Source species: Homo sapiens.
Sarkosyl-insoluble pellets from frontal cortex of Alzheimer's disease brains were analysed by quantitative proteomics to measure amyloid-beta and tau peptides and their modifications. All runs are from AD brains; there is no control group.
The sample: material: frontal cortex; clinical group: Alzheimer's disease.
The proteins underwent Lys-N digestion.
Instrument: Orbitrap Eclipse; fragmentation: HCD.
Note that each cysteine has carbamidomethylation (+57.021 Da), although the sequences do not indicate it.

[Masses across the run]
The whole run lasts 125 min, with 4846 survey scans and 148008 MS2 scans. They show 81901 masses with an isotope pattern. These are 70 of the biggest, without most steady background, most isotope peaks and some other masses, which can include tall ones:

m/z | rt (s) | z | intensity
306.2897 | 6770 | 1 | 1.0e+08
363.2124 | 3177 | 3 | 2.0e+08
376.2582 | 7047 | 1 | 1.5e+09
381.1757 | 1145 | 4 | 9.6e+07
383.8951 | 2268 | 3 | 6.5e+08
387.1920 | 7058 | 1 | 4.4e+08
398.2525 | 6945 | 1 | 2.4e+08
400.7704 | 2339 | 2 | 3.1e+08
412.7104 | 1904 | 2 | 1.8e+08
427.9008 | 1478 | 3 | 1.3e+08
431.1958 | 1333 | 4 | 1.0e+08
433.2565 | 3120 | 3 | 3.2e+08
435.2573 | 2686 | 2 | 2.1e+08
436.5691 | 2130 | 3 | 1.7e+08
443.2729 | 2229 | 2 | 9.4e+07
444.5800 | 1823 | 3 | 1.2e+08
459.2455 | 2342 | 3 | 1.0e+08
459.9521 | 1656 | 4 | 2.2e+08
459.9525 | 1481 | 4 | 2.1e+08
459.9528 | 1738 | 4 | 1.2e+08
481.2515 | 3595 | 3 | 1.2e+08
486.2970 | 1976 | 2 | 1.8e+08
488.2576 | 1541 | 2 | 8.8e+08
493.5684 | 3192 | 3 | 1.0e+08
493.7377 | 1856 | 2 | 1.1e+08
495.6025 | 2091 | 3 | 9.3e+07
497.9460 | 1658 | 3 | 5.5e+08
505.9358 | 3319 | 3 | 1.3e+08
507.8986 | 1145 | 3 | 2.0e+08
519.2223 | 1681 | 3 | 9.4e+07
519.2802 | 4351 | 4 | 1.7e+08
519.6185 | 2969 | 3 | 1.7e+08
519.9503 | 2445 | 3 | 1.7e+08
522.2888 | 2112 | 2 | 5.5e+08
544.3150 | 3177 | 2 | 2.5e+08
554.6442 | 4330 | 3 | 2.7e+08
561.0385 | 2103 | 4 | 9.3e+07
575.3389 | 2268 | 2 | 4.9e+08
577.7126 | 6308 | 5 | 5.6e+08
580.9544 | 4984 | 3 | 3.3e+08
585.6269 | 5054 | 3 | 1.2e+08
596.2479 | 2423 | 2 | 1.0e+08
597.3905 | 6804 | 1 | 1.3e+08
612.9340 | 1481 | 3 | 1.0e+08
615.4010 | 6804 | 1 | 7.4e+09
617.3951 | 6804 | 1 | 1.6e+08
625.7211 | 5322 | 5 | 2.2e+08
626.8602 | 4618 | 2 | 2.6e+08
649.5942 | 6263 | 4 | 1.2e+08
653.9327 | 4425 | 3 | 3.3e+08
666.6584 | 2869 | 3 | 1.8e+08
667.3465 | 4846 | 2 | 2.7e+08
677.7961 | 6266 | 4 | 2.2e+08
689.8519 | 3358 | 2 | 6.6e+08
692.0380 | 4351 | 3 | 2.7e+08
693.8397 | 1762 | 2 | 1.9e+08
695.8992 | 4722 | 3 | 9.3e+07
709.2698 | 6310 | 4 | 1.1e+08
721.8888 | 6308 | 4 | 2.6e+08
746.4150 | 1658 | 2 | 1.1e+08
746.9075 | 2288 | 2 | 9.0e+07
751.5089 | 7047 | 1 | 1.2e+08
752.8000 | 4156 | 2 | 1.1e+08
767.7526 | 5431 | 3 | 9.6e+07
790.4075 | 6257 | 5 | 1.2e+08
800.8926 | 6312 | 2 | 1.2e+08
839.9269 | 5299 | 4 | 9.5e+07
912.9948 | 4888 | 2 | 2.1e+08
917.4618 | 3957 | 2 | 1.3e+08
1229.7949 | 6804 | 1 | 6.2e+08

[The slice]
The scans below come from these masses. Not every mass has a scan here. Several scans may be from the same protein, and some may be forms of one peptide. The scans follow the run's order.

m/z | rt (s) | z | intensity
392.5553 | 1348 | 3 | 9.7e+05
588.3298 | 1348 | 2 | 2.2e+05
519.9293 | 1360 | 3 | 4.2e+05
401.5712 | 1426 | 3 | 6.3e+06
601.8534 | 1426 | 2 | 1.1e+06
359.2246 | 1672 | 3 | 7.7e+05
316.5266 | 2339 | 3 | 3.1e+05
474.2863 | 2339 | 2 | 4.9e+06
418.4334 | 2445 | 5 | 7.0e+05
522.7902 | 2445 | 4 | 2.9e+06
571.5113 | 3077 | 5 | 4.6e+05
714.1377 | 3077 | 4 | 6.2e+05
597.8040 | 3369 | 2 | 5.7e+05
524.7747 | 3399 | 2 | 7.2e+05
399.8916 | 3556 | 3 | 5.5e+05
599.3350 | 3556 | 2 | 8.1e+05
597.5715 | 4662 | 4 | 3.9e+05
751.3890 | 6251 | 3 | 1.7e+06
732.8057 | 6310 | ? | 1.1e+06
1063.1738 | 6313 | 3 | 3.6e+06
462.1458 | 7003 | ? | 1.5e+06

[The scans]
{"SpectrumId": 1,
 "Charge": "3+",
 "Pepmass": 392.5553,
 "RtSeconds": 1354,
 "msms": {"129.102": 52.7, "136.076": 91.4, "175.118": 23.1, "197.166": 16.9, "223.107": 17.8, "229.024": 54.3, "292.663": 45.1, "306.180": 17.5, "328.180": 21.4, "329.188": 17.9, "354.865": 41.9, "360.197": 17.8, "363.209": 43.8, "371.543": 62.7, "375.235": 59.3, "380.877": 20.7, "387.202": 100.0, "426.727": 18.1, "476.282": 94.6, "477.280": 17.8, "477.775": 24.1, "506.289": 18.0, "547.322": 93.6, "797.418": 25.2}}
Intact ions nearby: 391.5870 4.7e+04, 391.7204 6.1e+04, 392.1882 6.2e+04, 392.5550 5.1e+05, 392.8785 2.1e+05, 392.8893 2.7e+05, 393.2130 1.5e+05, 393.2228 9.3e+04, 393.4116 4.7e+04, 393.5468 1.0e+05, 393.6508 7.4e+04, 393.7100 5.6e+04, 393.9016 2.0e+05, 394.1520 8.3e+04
Putative peptide: KLHSYATSIR
Probability correct: 0.99
Annotated peaks:
immonium Y	136.076
y1	175.118
y3	375.235
y4	476.282
y5	547.322
y7	797.418

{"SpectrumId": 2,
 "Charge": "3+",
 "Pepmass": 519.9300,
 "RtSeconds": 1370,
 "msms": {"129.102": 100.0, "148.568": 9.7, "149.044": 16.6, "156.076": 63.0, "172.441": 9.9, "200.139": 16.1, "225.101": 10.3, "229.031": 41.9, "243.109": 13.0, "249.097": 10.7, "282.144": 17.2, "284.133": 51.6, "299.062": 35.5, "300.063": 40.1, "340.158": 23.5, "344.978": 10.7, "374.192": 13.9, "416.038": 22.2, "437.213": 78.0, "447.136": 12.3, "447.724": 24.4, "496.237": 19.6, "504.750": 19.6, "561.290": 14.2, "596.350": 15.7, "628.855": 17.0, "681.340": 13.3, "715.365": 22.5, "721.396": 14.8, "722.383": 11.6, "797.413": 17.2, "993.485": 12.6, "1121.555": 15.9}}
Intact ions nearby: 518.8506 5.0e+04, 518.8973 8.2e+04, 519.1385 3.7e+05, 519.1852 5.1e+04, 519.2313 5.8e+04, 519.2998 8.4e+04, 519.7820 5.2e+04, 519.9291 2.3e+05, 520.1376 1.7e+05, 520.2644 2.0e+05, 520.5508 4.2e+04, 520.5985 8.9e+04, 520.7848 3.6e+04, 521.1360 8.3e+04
Putative peptide: KGNIETNHNLPPSH
Probability correct: 0.90
Annotated peaks:
y1	156.076
y2-H2O	225.101
y2	243.109
internal PPS	282.144
y3	340.158
y4	437.213
b8 2+	447.724
b9-NH3 2+	496.237
b9 2+	504.750
b10 2+	561.290
b10	1121.555

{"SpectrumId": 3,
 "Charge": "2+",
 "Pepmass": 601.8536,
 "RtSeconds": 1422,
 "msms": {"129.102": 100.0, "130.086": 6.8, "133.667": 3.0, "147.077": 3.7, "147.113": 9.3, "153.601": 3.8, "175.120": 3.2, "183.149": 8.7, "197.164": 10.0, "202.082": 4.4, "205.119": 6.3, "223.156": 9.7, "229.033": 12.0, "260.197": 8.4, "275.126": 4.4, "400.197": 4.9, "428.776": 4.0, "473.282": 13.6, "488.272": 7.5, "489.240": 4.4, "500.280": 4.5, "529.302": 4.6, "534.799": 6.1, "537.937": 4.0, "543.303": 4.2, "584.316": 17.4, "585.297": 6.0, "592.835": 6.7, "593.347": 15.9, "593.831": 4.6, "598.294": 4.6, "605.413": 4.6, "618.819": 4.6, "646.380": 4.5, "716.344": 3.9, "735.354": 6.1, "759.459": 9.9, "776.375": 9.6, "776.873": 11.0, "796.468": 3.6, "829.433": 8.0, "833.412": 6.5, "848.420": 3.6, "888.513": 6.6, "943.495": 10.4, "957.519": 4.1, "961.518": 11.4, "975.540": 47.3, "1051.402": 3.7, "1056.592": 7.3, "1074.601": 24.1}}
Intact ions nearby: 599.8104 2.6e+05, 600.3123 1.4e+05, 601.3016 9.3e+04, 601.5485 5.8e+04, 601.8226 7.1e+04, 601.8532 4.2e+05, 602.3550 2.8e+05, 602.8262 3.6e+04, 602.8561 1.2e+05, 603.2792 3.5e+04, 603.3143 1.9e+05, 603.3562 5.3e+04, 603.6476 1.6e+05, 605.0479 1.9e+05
Putative peptide: KVSELKEELK
Probability correct: 0.99
Annotated peaks:
y1-H2O	129.102
y1-NH3	130.086
y1	147.113
y2	260.197
y8 2+	488.272
y4-H2O	500.280
y9-NH3 2+	529.302
prec-NH3 2+	593.347
y5	646.380
y6	759.459
b7-H2O	796.468
y7	888.513
b8	943.495
y8-H2O	957.519
y8	975.540
b9	1056.592
y9	1074.601

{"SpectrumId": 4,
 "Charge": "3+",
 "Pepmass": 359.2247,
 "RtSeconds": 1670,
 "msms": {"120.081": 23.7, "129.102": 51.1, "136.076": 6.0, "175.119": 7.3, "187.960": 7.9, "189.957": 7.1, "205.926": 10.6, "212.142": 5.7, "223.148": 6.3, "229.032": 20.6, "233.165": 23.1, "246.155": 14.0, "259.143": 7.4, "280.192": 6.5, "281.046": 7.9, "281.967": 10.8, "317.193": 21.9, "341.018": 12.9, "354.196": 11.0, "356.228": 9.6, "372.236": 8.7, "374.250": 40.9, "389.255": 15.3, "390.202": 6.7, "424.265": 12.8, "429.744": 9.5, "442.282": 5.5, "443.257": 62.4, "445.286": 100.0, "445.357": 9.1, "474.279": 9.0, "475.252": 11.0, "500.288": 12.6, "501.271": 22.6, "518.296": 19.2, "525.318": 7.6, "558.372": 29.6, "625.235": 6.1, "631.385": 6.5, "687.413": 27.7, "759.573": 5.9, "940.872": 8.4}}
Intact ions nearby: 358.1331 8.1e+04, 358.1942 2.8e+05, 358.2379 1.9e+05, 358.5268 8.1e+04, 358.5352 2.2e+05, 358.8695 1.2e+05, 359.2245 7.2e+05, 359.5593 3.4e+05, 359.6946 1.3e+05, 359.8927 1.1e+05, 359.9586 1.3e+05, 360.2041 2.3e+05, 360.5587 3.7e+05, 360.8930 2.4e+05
Putative peptide: KFIEIAARK
Probability correct: 0.99
Annotated peaks:
immonium F	120.081
y1-H2O	129.102
y4 2+	223.148
b2-NH3	259.143
y3	374.250
b3	389.255
internal FIE	390.202
y4	445.286
b4-H2O	500.288
b4-NH3	501.271
b4	518.296
y5	558.372
b5	631.385
y6	687.413

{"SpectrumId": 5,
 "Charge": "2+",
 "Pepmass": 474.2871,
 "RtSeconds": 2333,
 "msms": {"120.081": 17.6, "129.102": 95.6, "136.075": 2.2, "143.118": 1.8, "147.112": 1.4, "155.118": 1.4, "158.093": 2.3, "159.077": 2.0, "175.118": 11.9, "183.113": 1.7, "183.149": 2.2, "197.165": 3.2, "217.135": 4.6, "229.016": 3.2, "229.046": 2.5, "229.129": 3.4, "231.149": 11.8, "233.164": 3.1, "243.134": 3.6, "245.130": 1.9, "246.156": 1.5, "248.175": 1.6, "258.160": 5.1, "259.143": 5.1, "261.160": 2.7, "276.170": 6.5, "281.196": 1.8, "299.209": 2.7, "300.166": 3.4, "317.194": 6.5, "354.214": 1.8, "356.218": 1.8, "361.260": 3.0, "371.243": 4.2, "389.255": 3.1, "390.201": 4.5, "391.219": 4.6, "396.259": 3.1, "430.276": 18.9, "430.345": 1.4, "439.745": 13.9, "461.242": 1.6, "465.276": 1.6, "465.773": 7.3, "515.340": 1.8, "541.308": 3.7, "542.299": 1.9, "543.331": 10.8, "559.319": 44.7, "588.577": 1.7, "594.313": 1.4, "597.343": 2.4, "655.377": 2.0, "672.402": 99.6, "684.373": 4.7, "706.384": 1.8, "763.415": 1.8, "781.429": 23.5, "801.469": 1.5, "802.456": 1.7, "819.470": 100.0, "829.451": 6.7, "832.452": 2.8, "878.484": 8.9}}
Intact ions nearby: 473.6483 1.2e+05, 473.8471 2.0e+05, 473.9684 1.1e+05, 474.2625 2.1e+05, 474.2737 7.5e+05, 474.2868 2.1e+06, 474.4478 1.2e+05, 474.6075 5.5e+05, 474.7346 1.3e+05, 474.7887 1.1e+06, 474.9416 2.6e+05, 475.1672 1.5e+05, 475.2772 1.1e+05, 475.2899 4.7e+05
Relative to scan 4, the neutral mass is about 128.09 Da lighter. Shared peaks include that scan's b3. Shifted by that mass: that scan's y3 to 246.156 (y2 here), y4 to 317.194 (y3 here), y5 to 430.276 (y4 here), y6 to 559.319 (y5 here).
Putative peptide: KFIEIAAR
Probability correct: 0.99
Annotated peaks:
immonium F	120.081
y1-NH3	158.093
y1	175.118
y2-NH3	229.129
internal FI-CO	233.164
internal IE	243.134
y2	246.156
a2	248.175
b2-H2O	258.160
b2-NH3	259.143
internal FI	261.160
b2	276.170
y3-NH3	300.166
y3	317.194
internal IEI	356.218
a3	361.260
b3-H2O	371.243
b3	389.255
internal FIE	390.201
y4	430.276
prec-H2O 2+	465.276
prec-NH3 2+	465.773
y5-H2O	541.308
y5	559.319
y6-NH3	655.377
y6	672.402
y7	819.470
Another precursor seems to contribute: KAVPFPPSHRLTA, 3+, precursor 474.27. Ions: b3 299.209, b4 396.259, b5 543.331, y5 597.343, y6 684.373, y7 781.429, y8 878.484

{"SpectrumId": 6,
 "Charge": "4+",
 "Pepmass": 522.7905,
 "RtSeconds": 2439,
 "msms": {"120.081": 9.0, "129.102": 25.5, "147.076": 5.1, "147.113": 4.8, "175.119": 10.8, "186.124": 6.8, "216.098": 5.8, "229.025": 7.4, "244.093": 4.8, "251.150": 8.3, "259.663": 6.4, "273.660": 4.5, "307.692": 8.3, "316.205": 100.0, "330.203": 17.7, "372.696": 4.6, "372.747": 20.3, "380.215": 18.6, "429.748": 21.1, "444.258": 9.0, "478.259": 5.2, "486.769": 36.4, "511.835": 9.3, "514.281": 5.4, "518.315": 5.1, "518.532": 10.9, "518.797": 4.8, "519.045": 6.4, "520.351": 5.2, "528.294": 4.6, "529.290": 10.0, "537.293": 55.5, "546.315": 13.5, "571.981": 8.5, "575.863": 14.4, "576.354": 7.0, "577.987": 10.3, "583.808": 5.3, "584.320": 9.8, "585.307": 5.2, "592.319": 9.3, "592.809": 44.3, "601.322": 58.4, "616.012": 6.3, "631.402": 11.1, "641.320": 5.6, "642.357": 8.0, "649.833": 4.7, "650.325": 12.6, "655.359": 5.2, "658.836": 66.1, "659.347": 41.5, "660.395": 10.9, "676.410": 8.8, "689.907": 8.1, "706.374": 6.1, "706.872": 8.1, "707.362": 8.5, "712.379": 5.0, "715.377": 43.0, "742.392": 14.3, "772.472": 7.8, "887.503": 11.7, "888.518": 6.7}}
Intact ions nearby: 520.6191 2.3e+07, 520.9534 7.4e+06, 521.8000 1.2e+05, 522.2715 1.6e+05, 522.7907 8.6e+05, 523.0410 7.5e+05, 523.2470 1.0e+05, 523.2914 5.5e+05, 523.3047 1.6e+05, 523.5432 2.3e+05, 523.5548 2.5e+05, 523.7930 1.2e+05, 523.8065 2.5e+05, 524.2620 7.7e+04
Putative peptide: KRNFILDQTNVSAAAQRR
Probability correct: 0.99
Annotated peaks:
immonium F	120.081
y1	175.119
internal TN	216.098
internal DQ	244.093
b4 2+	273.660
b5 2+	330.203
y7 2+	380.215
y8 2+	429.748
b7 2+	444.258
y9-NH3 2+	478.259
y9 2+	486.769
a4	518.315
prec-NH3 4+	518.532
b4-NH3	529.290
y10 2+	537.293
b4	546.315
y5-NH3	584.320
y11-H2O 2+	592.319
y11-NH3 2+	592.809
y11 2+	601.322
y12-H2O 2+	649.833
y12-NH3 2+	650.325
y6-NH3	655.359
y12 2+	658.836
y13-H2O 2+	706.374
y13-H2O 2+ isotope	706.872
y13 2+	715.377
y7-NH3	742.392
b7	887.503

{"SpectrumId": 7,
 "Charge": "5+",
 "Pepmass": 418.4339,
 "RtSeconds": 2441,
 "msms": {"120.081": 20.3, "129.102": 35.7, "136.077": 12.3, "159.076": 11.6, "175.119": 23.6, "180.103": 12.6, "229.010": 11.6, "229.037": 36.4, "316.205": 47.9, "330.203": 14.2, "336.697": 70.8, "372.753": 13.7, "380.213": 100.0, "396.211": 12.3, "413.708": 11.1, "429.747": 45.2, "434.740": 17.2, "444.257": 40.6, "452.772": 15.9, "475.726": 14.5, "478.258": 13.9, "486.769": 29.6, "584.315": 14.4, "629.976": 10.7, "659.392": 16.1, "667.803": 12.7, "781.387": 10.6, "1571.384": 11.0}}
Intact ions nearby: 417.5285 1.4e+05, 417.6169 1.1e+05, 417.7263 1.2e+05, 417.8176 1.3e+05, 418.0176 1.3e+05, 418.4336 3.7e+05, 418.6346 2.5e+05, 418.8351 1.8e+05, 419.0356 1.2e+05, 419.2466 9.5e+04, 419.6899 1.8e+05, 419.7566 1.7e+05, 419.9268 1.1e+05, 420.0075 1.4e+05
The same neutral mass as scan 6, in a different charge state and at about the same time. Recurring here: scan 6's b5 2+, b7 2+, y1, y7 2+, y8 2+ and y9 2+.
Putative peptide: KRNFILDQTNVSAAAQRR
Probability correct: 0.90
Annotated peaks:
immonium F	120.081
internal SA	159.076
y1	175.119
b5 2+	330.203
y6 2+	336.697
y7 2+	380.213
y8 2+	429.747
b7 2+	444.257
y9-NH3 2+	478.258
y9 2+	486.769
b5	659.392

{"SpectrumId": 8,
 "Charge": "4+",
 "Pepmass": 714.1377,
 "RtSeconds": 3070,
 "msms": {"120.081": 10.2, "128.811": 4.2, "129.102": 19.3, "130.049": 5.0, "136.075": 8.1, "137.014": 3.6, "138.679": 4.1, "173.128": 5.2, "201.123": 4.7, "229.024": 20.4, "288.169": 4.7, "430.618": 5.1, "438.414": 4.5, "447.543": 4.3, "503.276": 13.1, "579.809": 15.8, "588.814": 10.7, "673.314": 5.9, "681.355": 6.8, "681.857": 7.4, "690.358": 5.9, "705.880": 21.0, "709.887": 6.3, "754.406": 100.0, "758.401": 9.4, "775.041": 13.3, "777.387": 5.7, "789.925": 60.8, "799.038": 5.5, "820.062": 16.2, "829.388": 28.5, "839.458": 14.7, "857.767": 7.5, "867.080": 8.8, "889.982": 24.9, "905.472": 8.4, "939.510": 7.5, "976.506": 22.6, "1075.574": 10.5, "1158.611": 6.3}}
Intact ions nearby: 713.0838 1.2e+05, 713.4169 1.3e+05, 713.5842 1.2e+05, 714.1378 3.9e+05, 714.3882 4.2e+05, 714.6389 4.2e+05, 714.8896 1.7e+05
Putative peptide: KSSGPTSLFAVTVAPPGARQGQQQAGGKK
Probability correct: 0.90
Annotated peaks:
immonium F	120.081
y1-H2O	129.102
internal SL-CO	173.128
internal SL	201.123
y15 3+	503.276
b12-H2O 2+	579.809
b12 2+	588.814
y14 2+	705.880
y15 2+	754.406
b8	758.401
y16 2+	789.925
y17 2+	839.458
y18 2+	889.982
b9	905.472
y19 2+	939.510
b10	976.506
b11	1075.574
b12-H2O	1158.611

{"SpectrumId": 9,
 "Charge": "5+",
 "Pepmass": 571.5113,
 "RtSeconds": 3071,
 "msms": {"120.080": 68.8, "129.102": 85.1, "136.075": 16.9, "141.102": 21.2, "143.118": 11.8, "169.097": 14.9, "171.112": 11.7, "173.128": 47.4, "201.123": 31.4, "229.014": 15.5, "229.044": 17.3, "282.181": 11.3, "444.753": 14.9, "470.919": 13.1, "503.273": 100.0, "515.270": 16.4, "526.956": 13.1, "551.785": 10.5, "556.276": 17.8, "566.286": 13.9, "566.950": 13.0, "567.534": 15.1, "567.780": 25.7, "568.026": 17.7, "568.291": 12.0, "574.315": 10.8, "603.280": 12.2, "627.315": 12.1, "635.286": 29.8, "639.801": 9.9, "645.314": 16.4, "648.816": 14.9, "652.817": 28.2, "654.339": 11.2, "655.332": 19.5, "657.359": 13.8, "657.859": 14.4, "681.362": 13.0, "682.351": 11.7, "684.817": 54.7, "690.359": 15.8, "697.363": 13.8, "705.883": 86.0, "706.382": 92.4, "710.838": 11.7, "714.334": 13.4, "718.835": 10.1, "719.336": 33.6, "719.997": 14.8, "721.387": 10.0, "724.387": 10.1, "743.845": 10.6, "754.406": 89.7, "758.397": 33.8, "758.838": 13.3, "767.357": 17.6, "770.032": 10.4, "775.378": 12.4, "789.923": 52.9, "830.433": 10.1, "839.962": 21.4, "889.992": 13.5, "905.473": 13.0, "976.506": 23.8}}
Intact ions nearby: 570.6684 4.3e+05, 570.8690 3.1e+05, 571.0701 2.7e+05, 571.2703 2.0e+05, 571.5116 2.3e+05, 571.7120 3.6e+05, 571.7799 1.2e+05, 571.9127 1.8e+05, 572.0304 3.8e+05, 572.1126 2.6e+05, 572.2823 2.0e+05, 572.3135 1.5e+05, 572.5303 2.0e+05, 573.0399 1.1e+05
Same neutral mass as scan 8, at another charge and at about the same time. Recurring here: that scan's b8, b9, b10, y14 2+, y15 2+, y15 3+, y16 2+ and y18 2+.
Putative peptide: KSSGPTSLFAVTVAPPGARQGQQQAGGKK
Probability correct: 0.90
Annotated peaks:
immonium F	120.080
y1-H2O	129.102
y14 3+	470.919
y15 3+	503.273
y10 2+	515.270
y16 3+	526.956
b7-H2O	627.315
b7	645.314
y13 2+	657.359
y13 2+ isotope	657.859
y14-NH3 2+	697.363
y14 2+	705.883
y14 2+ isotope	706.382
y15 2+	754.406
b8	758.397
y16 2+	789.923
y18 2+	889.992
b9	905.473
b10	976.506

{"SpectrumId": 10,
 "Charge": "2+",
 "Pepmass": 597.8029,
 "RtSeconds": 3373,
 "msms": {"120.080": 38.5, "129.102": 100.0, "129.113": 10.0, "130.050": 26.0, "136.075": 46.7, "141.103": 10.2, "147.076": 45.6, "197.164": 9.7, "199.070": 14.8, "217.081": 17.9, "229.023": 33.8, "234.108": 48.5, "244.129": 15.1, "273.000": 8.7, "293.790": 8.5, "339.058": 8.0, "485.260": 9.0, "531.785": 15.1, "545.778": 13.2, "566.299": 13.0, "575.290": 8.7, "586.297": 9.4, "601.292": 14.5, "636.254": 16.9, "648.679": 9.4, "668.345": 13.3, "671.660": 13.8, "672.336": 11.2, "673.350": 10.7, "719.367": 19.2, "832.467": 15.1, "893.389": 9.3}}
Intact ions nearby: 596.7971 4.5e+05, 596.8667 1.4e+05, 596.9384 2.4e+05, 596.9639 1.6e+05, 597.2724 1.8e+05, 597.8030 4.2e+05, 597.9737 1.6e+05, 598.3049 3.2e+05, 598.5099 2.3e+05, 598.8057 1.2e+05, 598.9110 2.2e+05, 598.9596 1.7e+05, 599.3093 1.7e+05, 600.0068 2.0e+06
Putative peptide: KELNSFLESQ
Probability correct: 0.90
Annotated peaks:
immonium F	120.080
y1-NH3	130.050
y1	147.076
y2-NH3	217.081
y2	234.108
b6	719.367
b7	832.467

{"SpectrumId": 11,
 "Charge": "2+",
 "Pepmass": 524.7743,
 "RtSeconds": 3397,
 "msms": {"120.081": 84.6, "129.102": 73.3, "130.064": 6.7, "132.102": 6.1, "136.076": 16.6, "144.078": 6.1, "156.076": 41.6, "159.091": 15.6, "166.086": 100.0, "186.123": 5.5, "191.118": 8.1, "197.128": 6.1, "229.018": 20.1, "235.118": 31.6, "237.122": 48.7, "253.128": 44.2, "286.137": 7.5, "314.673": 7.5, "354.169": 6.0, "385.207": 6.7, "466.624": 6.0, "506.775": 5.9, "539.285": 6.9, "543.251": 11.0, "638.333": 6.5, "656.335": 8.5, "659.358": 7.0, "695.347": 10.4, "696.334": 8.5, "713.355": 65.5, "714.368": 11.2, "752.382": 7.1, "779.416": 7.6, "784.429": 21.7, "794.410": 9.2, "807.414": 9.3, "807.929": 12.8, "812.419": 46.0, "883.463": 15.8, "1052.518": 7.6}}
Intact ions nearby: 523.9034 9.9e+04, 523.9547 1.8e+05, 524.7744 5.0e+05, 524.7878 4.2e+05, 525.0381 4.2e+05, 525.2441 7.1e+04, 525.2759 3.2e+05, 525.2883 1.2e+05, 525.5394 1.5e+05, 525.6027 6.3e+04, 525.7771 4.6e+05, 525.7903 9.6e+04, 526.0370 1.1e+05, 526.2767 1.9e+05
Putative peptide: KNGQDLGVAF
Probability correct: 0.99
Annotated peaks:
immonium F	120.081
y1	166.086
y2	237.122
internal DLG	286.137
internal DLGV	385.207
b5	543.251
b6	656.335
b7-H2O	695.347
b7-NH3	696.334
b7	713.355
a8	784.429
b8-H2O	794.410
b8	812.419
b9	883.463

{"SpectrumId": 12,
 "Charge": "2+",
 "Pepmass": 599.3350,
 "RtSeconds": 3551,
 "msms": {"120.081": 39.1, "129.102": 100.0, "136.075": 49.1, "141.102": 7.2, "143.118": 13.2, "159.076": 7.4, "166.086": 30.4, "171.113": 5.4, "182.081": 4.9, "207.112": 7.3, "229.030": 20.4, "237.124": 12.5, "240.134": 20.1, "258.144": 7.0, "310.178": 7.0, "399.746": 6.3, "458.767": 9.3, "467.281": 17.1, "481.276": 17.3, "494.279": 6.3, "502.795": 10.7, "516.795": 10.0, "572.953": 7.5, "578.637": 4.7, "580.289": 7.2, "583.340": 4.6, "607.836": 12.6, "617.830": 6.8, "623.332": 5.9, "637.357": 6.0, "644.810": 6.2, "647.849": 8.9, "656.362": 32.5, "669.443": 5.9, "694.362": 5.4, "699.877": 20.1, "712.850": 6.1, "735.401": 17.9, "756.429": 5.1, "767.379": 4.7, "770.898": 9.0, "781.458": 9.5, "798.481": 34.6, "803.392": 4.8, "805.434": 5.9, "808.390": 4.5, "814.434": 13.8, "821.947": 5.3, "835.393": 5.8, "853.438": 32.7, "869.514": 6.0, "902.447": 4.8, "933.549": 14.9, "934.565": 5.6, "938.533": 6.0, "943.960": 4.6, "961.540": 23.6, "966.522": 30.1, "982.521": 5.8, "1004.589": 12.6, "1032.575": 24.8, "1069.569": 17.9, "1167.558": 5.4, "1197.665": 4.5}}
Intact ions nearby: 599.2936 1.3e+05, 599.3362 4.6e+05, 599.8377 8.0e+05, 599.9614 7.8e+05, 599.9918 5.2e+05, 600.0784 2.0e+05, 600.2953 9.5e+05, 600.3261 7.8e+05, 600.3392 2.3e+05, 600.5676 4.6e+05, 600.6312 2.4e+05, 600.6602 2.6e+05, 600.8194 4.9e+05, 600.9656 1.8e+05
Putative peptide: KSLRIAEYAF
Probability correct: 0.99
Annotated peaks:
immonium F	120.081
immonium Y	136.075
y1	166.086
y2	237.124
b7 2+	399.746
b8 2+	481.276
b9 2+	516.795
b6	669.443
b7-NH3	781.458
b7	798.481
a8	933.549
b8	961.540
y8	982.521
a9	1004.589
b9	1032.575
y9	1069.569
prec	1197.665

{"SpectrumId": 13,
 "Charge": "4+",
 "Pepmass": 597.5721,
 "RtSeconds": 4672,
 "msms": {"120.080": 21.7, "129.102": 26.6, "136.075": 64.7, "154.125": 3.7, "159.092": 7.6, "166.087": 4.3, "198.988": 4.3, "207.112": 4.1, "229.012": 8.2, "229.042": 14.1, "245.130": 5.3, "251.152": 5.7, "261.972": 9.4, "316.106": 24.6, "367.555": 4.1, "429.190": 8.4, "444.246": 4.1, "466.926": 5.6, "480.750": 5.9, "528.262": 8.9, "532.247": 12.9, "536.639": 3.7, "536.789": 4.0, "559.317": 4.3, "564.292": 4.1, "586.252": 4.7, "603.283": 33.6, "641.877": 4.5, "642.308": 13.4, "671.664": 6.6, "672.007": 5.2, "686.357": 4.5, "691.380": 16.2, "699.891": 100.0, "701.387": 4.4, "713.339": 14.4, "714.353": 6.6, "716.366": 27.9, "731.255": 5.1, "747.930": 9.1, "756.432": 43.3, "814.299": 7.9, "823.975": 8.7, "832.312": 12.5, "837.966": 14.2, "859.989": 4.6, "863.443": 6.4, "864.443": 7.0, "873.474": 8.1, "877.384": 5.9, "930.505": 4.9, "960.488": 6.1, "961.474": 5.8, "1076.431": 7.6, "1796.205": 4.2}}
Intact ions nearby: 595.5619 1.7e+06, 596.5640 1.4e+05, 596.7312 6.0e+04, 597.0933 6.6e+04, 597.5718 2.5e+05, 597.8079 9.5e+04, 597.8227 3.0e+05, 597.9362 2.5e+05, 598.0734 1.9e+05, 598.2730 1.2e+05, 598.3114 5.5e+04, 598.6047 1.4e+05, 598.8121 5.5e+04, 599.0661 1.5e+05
Putative peptide: KSRNNILRTSLDLYANVIHC
Probability correct: 0.90
Annotated peaks:
immonium Y	136.075
y2	316.106
y3	429.190
b12 3+	466.926
y4	528.262
y5	642.308
b18 3+	691.380
b12 2+	699.891
y6	713.339
b13-NH3 2+	747.930
b13 2+	756.432
b14 2+	837.966
b15 2+	873.474
b16 2+	930.505

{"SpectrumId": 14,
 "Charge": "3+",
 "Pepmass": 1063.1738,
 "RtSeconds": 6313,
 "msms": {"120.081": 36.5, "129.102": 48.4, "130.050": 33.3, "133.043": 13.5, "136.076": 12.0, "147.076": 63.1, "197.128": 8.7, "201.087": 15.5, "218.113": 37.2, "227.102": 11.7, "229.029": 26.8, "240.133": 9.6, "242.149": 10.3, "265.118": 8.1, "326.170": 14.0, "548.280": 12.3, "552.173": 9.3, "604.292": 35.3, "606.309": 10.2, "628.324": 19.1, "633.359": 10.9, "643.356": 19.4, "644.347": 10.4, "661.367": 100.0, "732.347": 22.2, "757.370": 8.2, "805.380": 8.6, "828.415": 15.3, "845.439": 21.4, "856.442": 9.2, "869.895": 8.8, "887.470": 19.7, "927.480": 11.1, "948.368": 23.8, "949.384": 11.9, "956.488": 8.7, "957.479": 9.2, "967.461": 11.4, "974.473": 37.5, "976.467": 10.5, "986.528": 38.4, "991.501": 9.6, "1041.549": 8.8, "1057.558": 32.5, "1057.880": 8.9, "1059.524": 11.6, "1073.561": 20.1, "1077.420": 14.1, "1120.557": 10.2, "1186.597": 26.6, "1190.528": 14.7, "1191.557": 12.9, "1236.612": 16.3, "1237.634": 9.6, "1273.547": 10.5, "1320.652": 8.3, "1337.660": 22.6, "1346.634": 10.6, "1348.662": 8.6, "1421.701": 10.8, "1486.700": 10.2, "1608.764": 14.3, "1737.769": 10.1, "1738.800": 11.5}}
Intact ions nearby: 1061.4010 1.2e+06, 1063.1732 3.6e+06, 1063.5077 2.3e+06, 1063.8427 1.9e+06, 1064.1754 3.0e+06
Putative peptide: KGNFTLPEVAECFDEITYVELQKEEAQ
Probability correct: 0.99
Annotated peaks:
immonium F	120.081
y1-NH3	130.050
immonium C(cam)	133.043
immonium Y	136.076
y1	147.076
y2-NH3	201.087
y2	218.113
internal PE	227.102
internal LQ	242.149
internal TY	265.118
internal PEV	326.170
b5	548.280
internal ECFD	552.173
y5	604.292
b6-H2O	643.356
b6-NH3	644.347
b6	661.367
y6	732.347
y7-NH3	828.415
y7	845.439
b8	887.470
b17-H2O 2+	967.461
y8	974.473
b17 2+	976.467
b9	986.528
b10	1057.558
y9	1073.561
b11	1186.597
y10	1236.612
y11-NH3	1320.652
y11	1337.660
b12	1346.634
b14	1608.764
b15	1737.769

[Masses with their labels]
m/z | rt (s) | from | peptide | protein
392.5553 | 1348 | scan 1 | KLHSYATSIR | IDH3G
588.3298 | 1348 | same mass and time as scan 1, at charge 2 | KLHSYATSIR | IDH3G
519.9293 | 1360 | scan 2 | KGNIETNHNLPPSH | IDH3G
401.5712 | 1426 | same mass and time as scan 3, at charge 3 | KVSELKEELK | HNRNPU
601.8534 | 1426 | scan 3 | KVSELKEELK | HNRNPU
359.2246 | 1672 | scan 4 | KFIEIAARK | HNRNPU
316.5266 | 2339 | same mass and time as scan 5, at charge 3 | KFIEIAAR | HNRNPU
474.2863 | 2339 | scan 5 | KFIEIAAR | HNRNPU
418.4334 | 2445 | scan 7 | KRNFILDQTNVSAAAQRR | HNRNPU
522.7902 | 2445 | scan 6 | KRNFILDQTNVSAAAQRR | HNRNPU
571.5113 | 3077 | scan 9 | KSSGPTSLFAVTVAPPGARQGQQQAGGKK | HNRNPU
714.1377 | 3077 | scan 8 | KSSGPTSLFAVTVAPPGARQGQQQAGGKK | HNRNPU
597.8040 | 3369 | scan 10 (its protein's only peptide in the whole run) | KELNSFLESQ | TAOK1 (rests on one peptide)
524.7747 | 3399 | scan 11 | KNGQDLGVAF | HNRNPU
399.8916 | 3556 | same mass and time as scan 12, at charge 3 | KSLRIAEYAF | IDH3G
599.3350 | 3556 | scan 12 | KSLRIAEYAF | IDH3G
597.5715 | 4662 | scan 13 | KSRNNILRTSLDLYANVIHC | IDH3G
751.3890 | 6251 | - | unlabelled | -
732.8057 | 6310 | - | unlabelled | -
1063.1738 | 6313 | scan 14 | KGNFTLPEVAECFDEITYVELQKEEAQ | HNRNPU
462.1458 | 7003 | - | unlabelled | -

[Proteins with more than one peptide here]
- Scans 1, 2, 12 and 13: 4 peptides of Isocitrate dehydrogenase [NAD] subunit gamma, mitochondrial (IDH3G, P51553). These scans cover residues 115-148, 196-205 and 340-349 of its 393 residues.
- Scans 3, 4, 5, 6, 7, 8, 9, 11 and 14: 7 peptides of Heterogeneous nuclear ribonucleoprotein U (HNRNPU, Q00839). These scans cover residues 12-21, 186-214, 423-432, 565-591 and 637-663 of its 825 residues.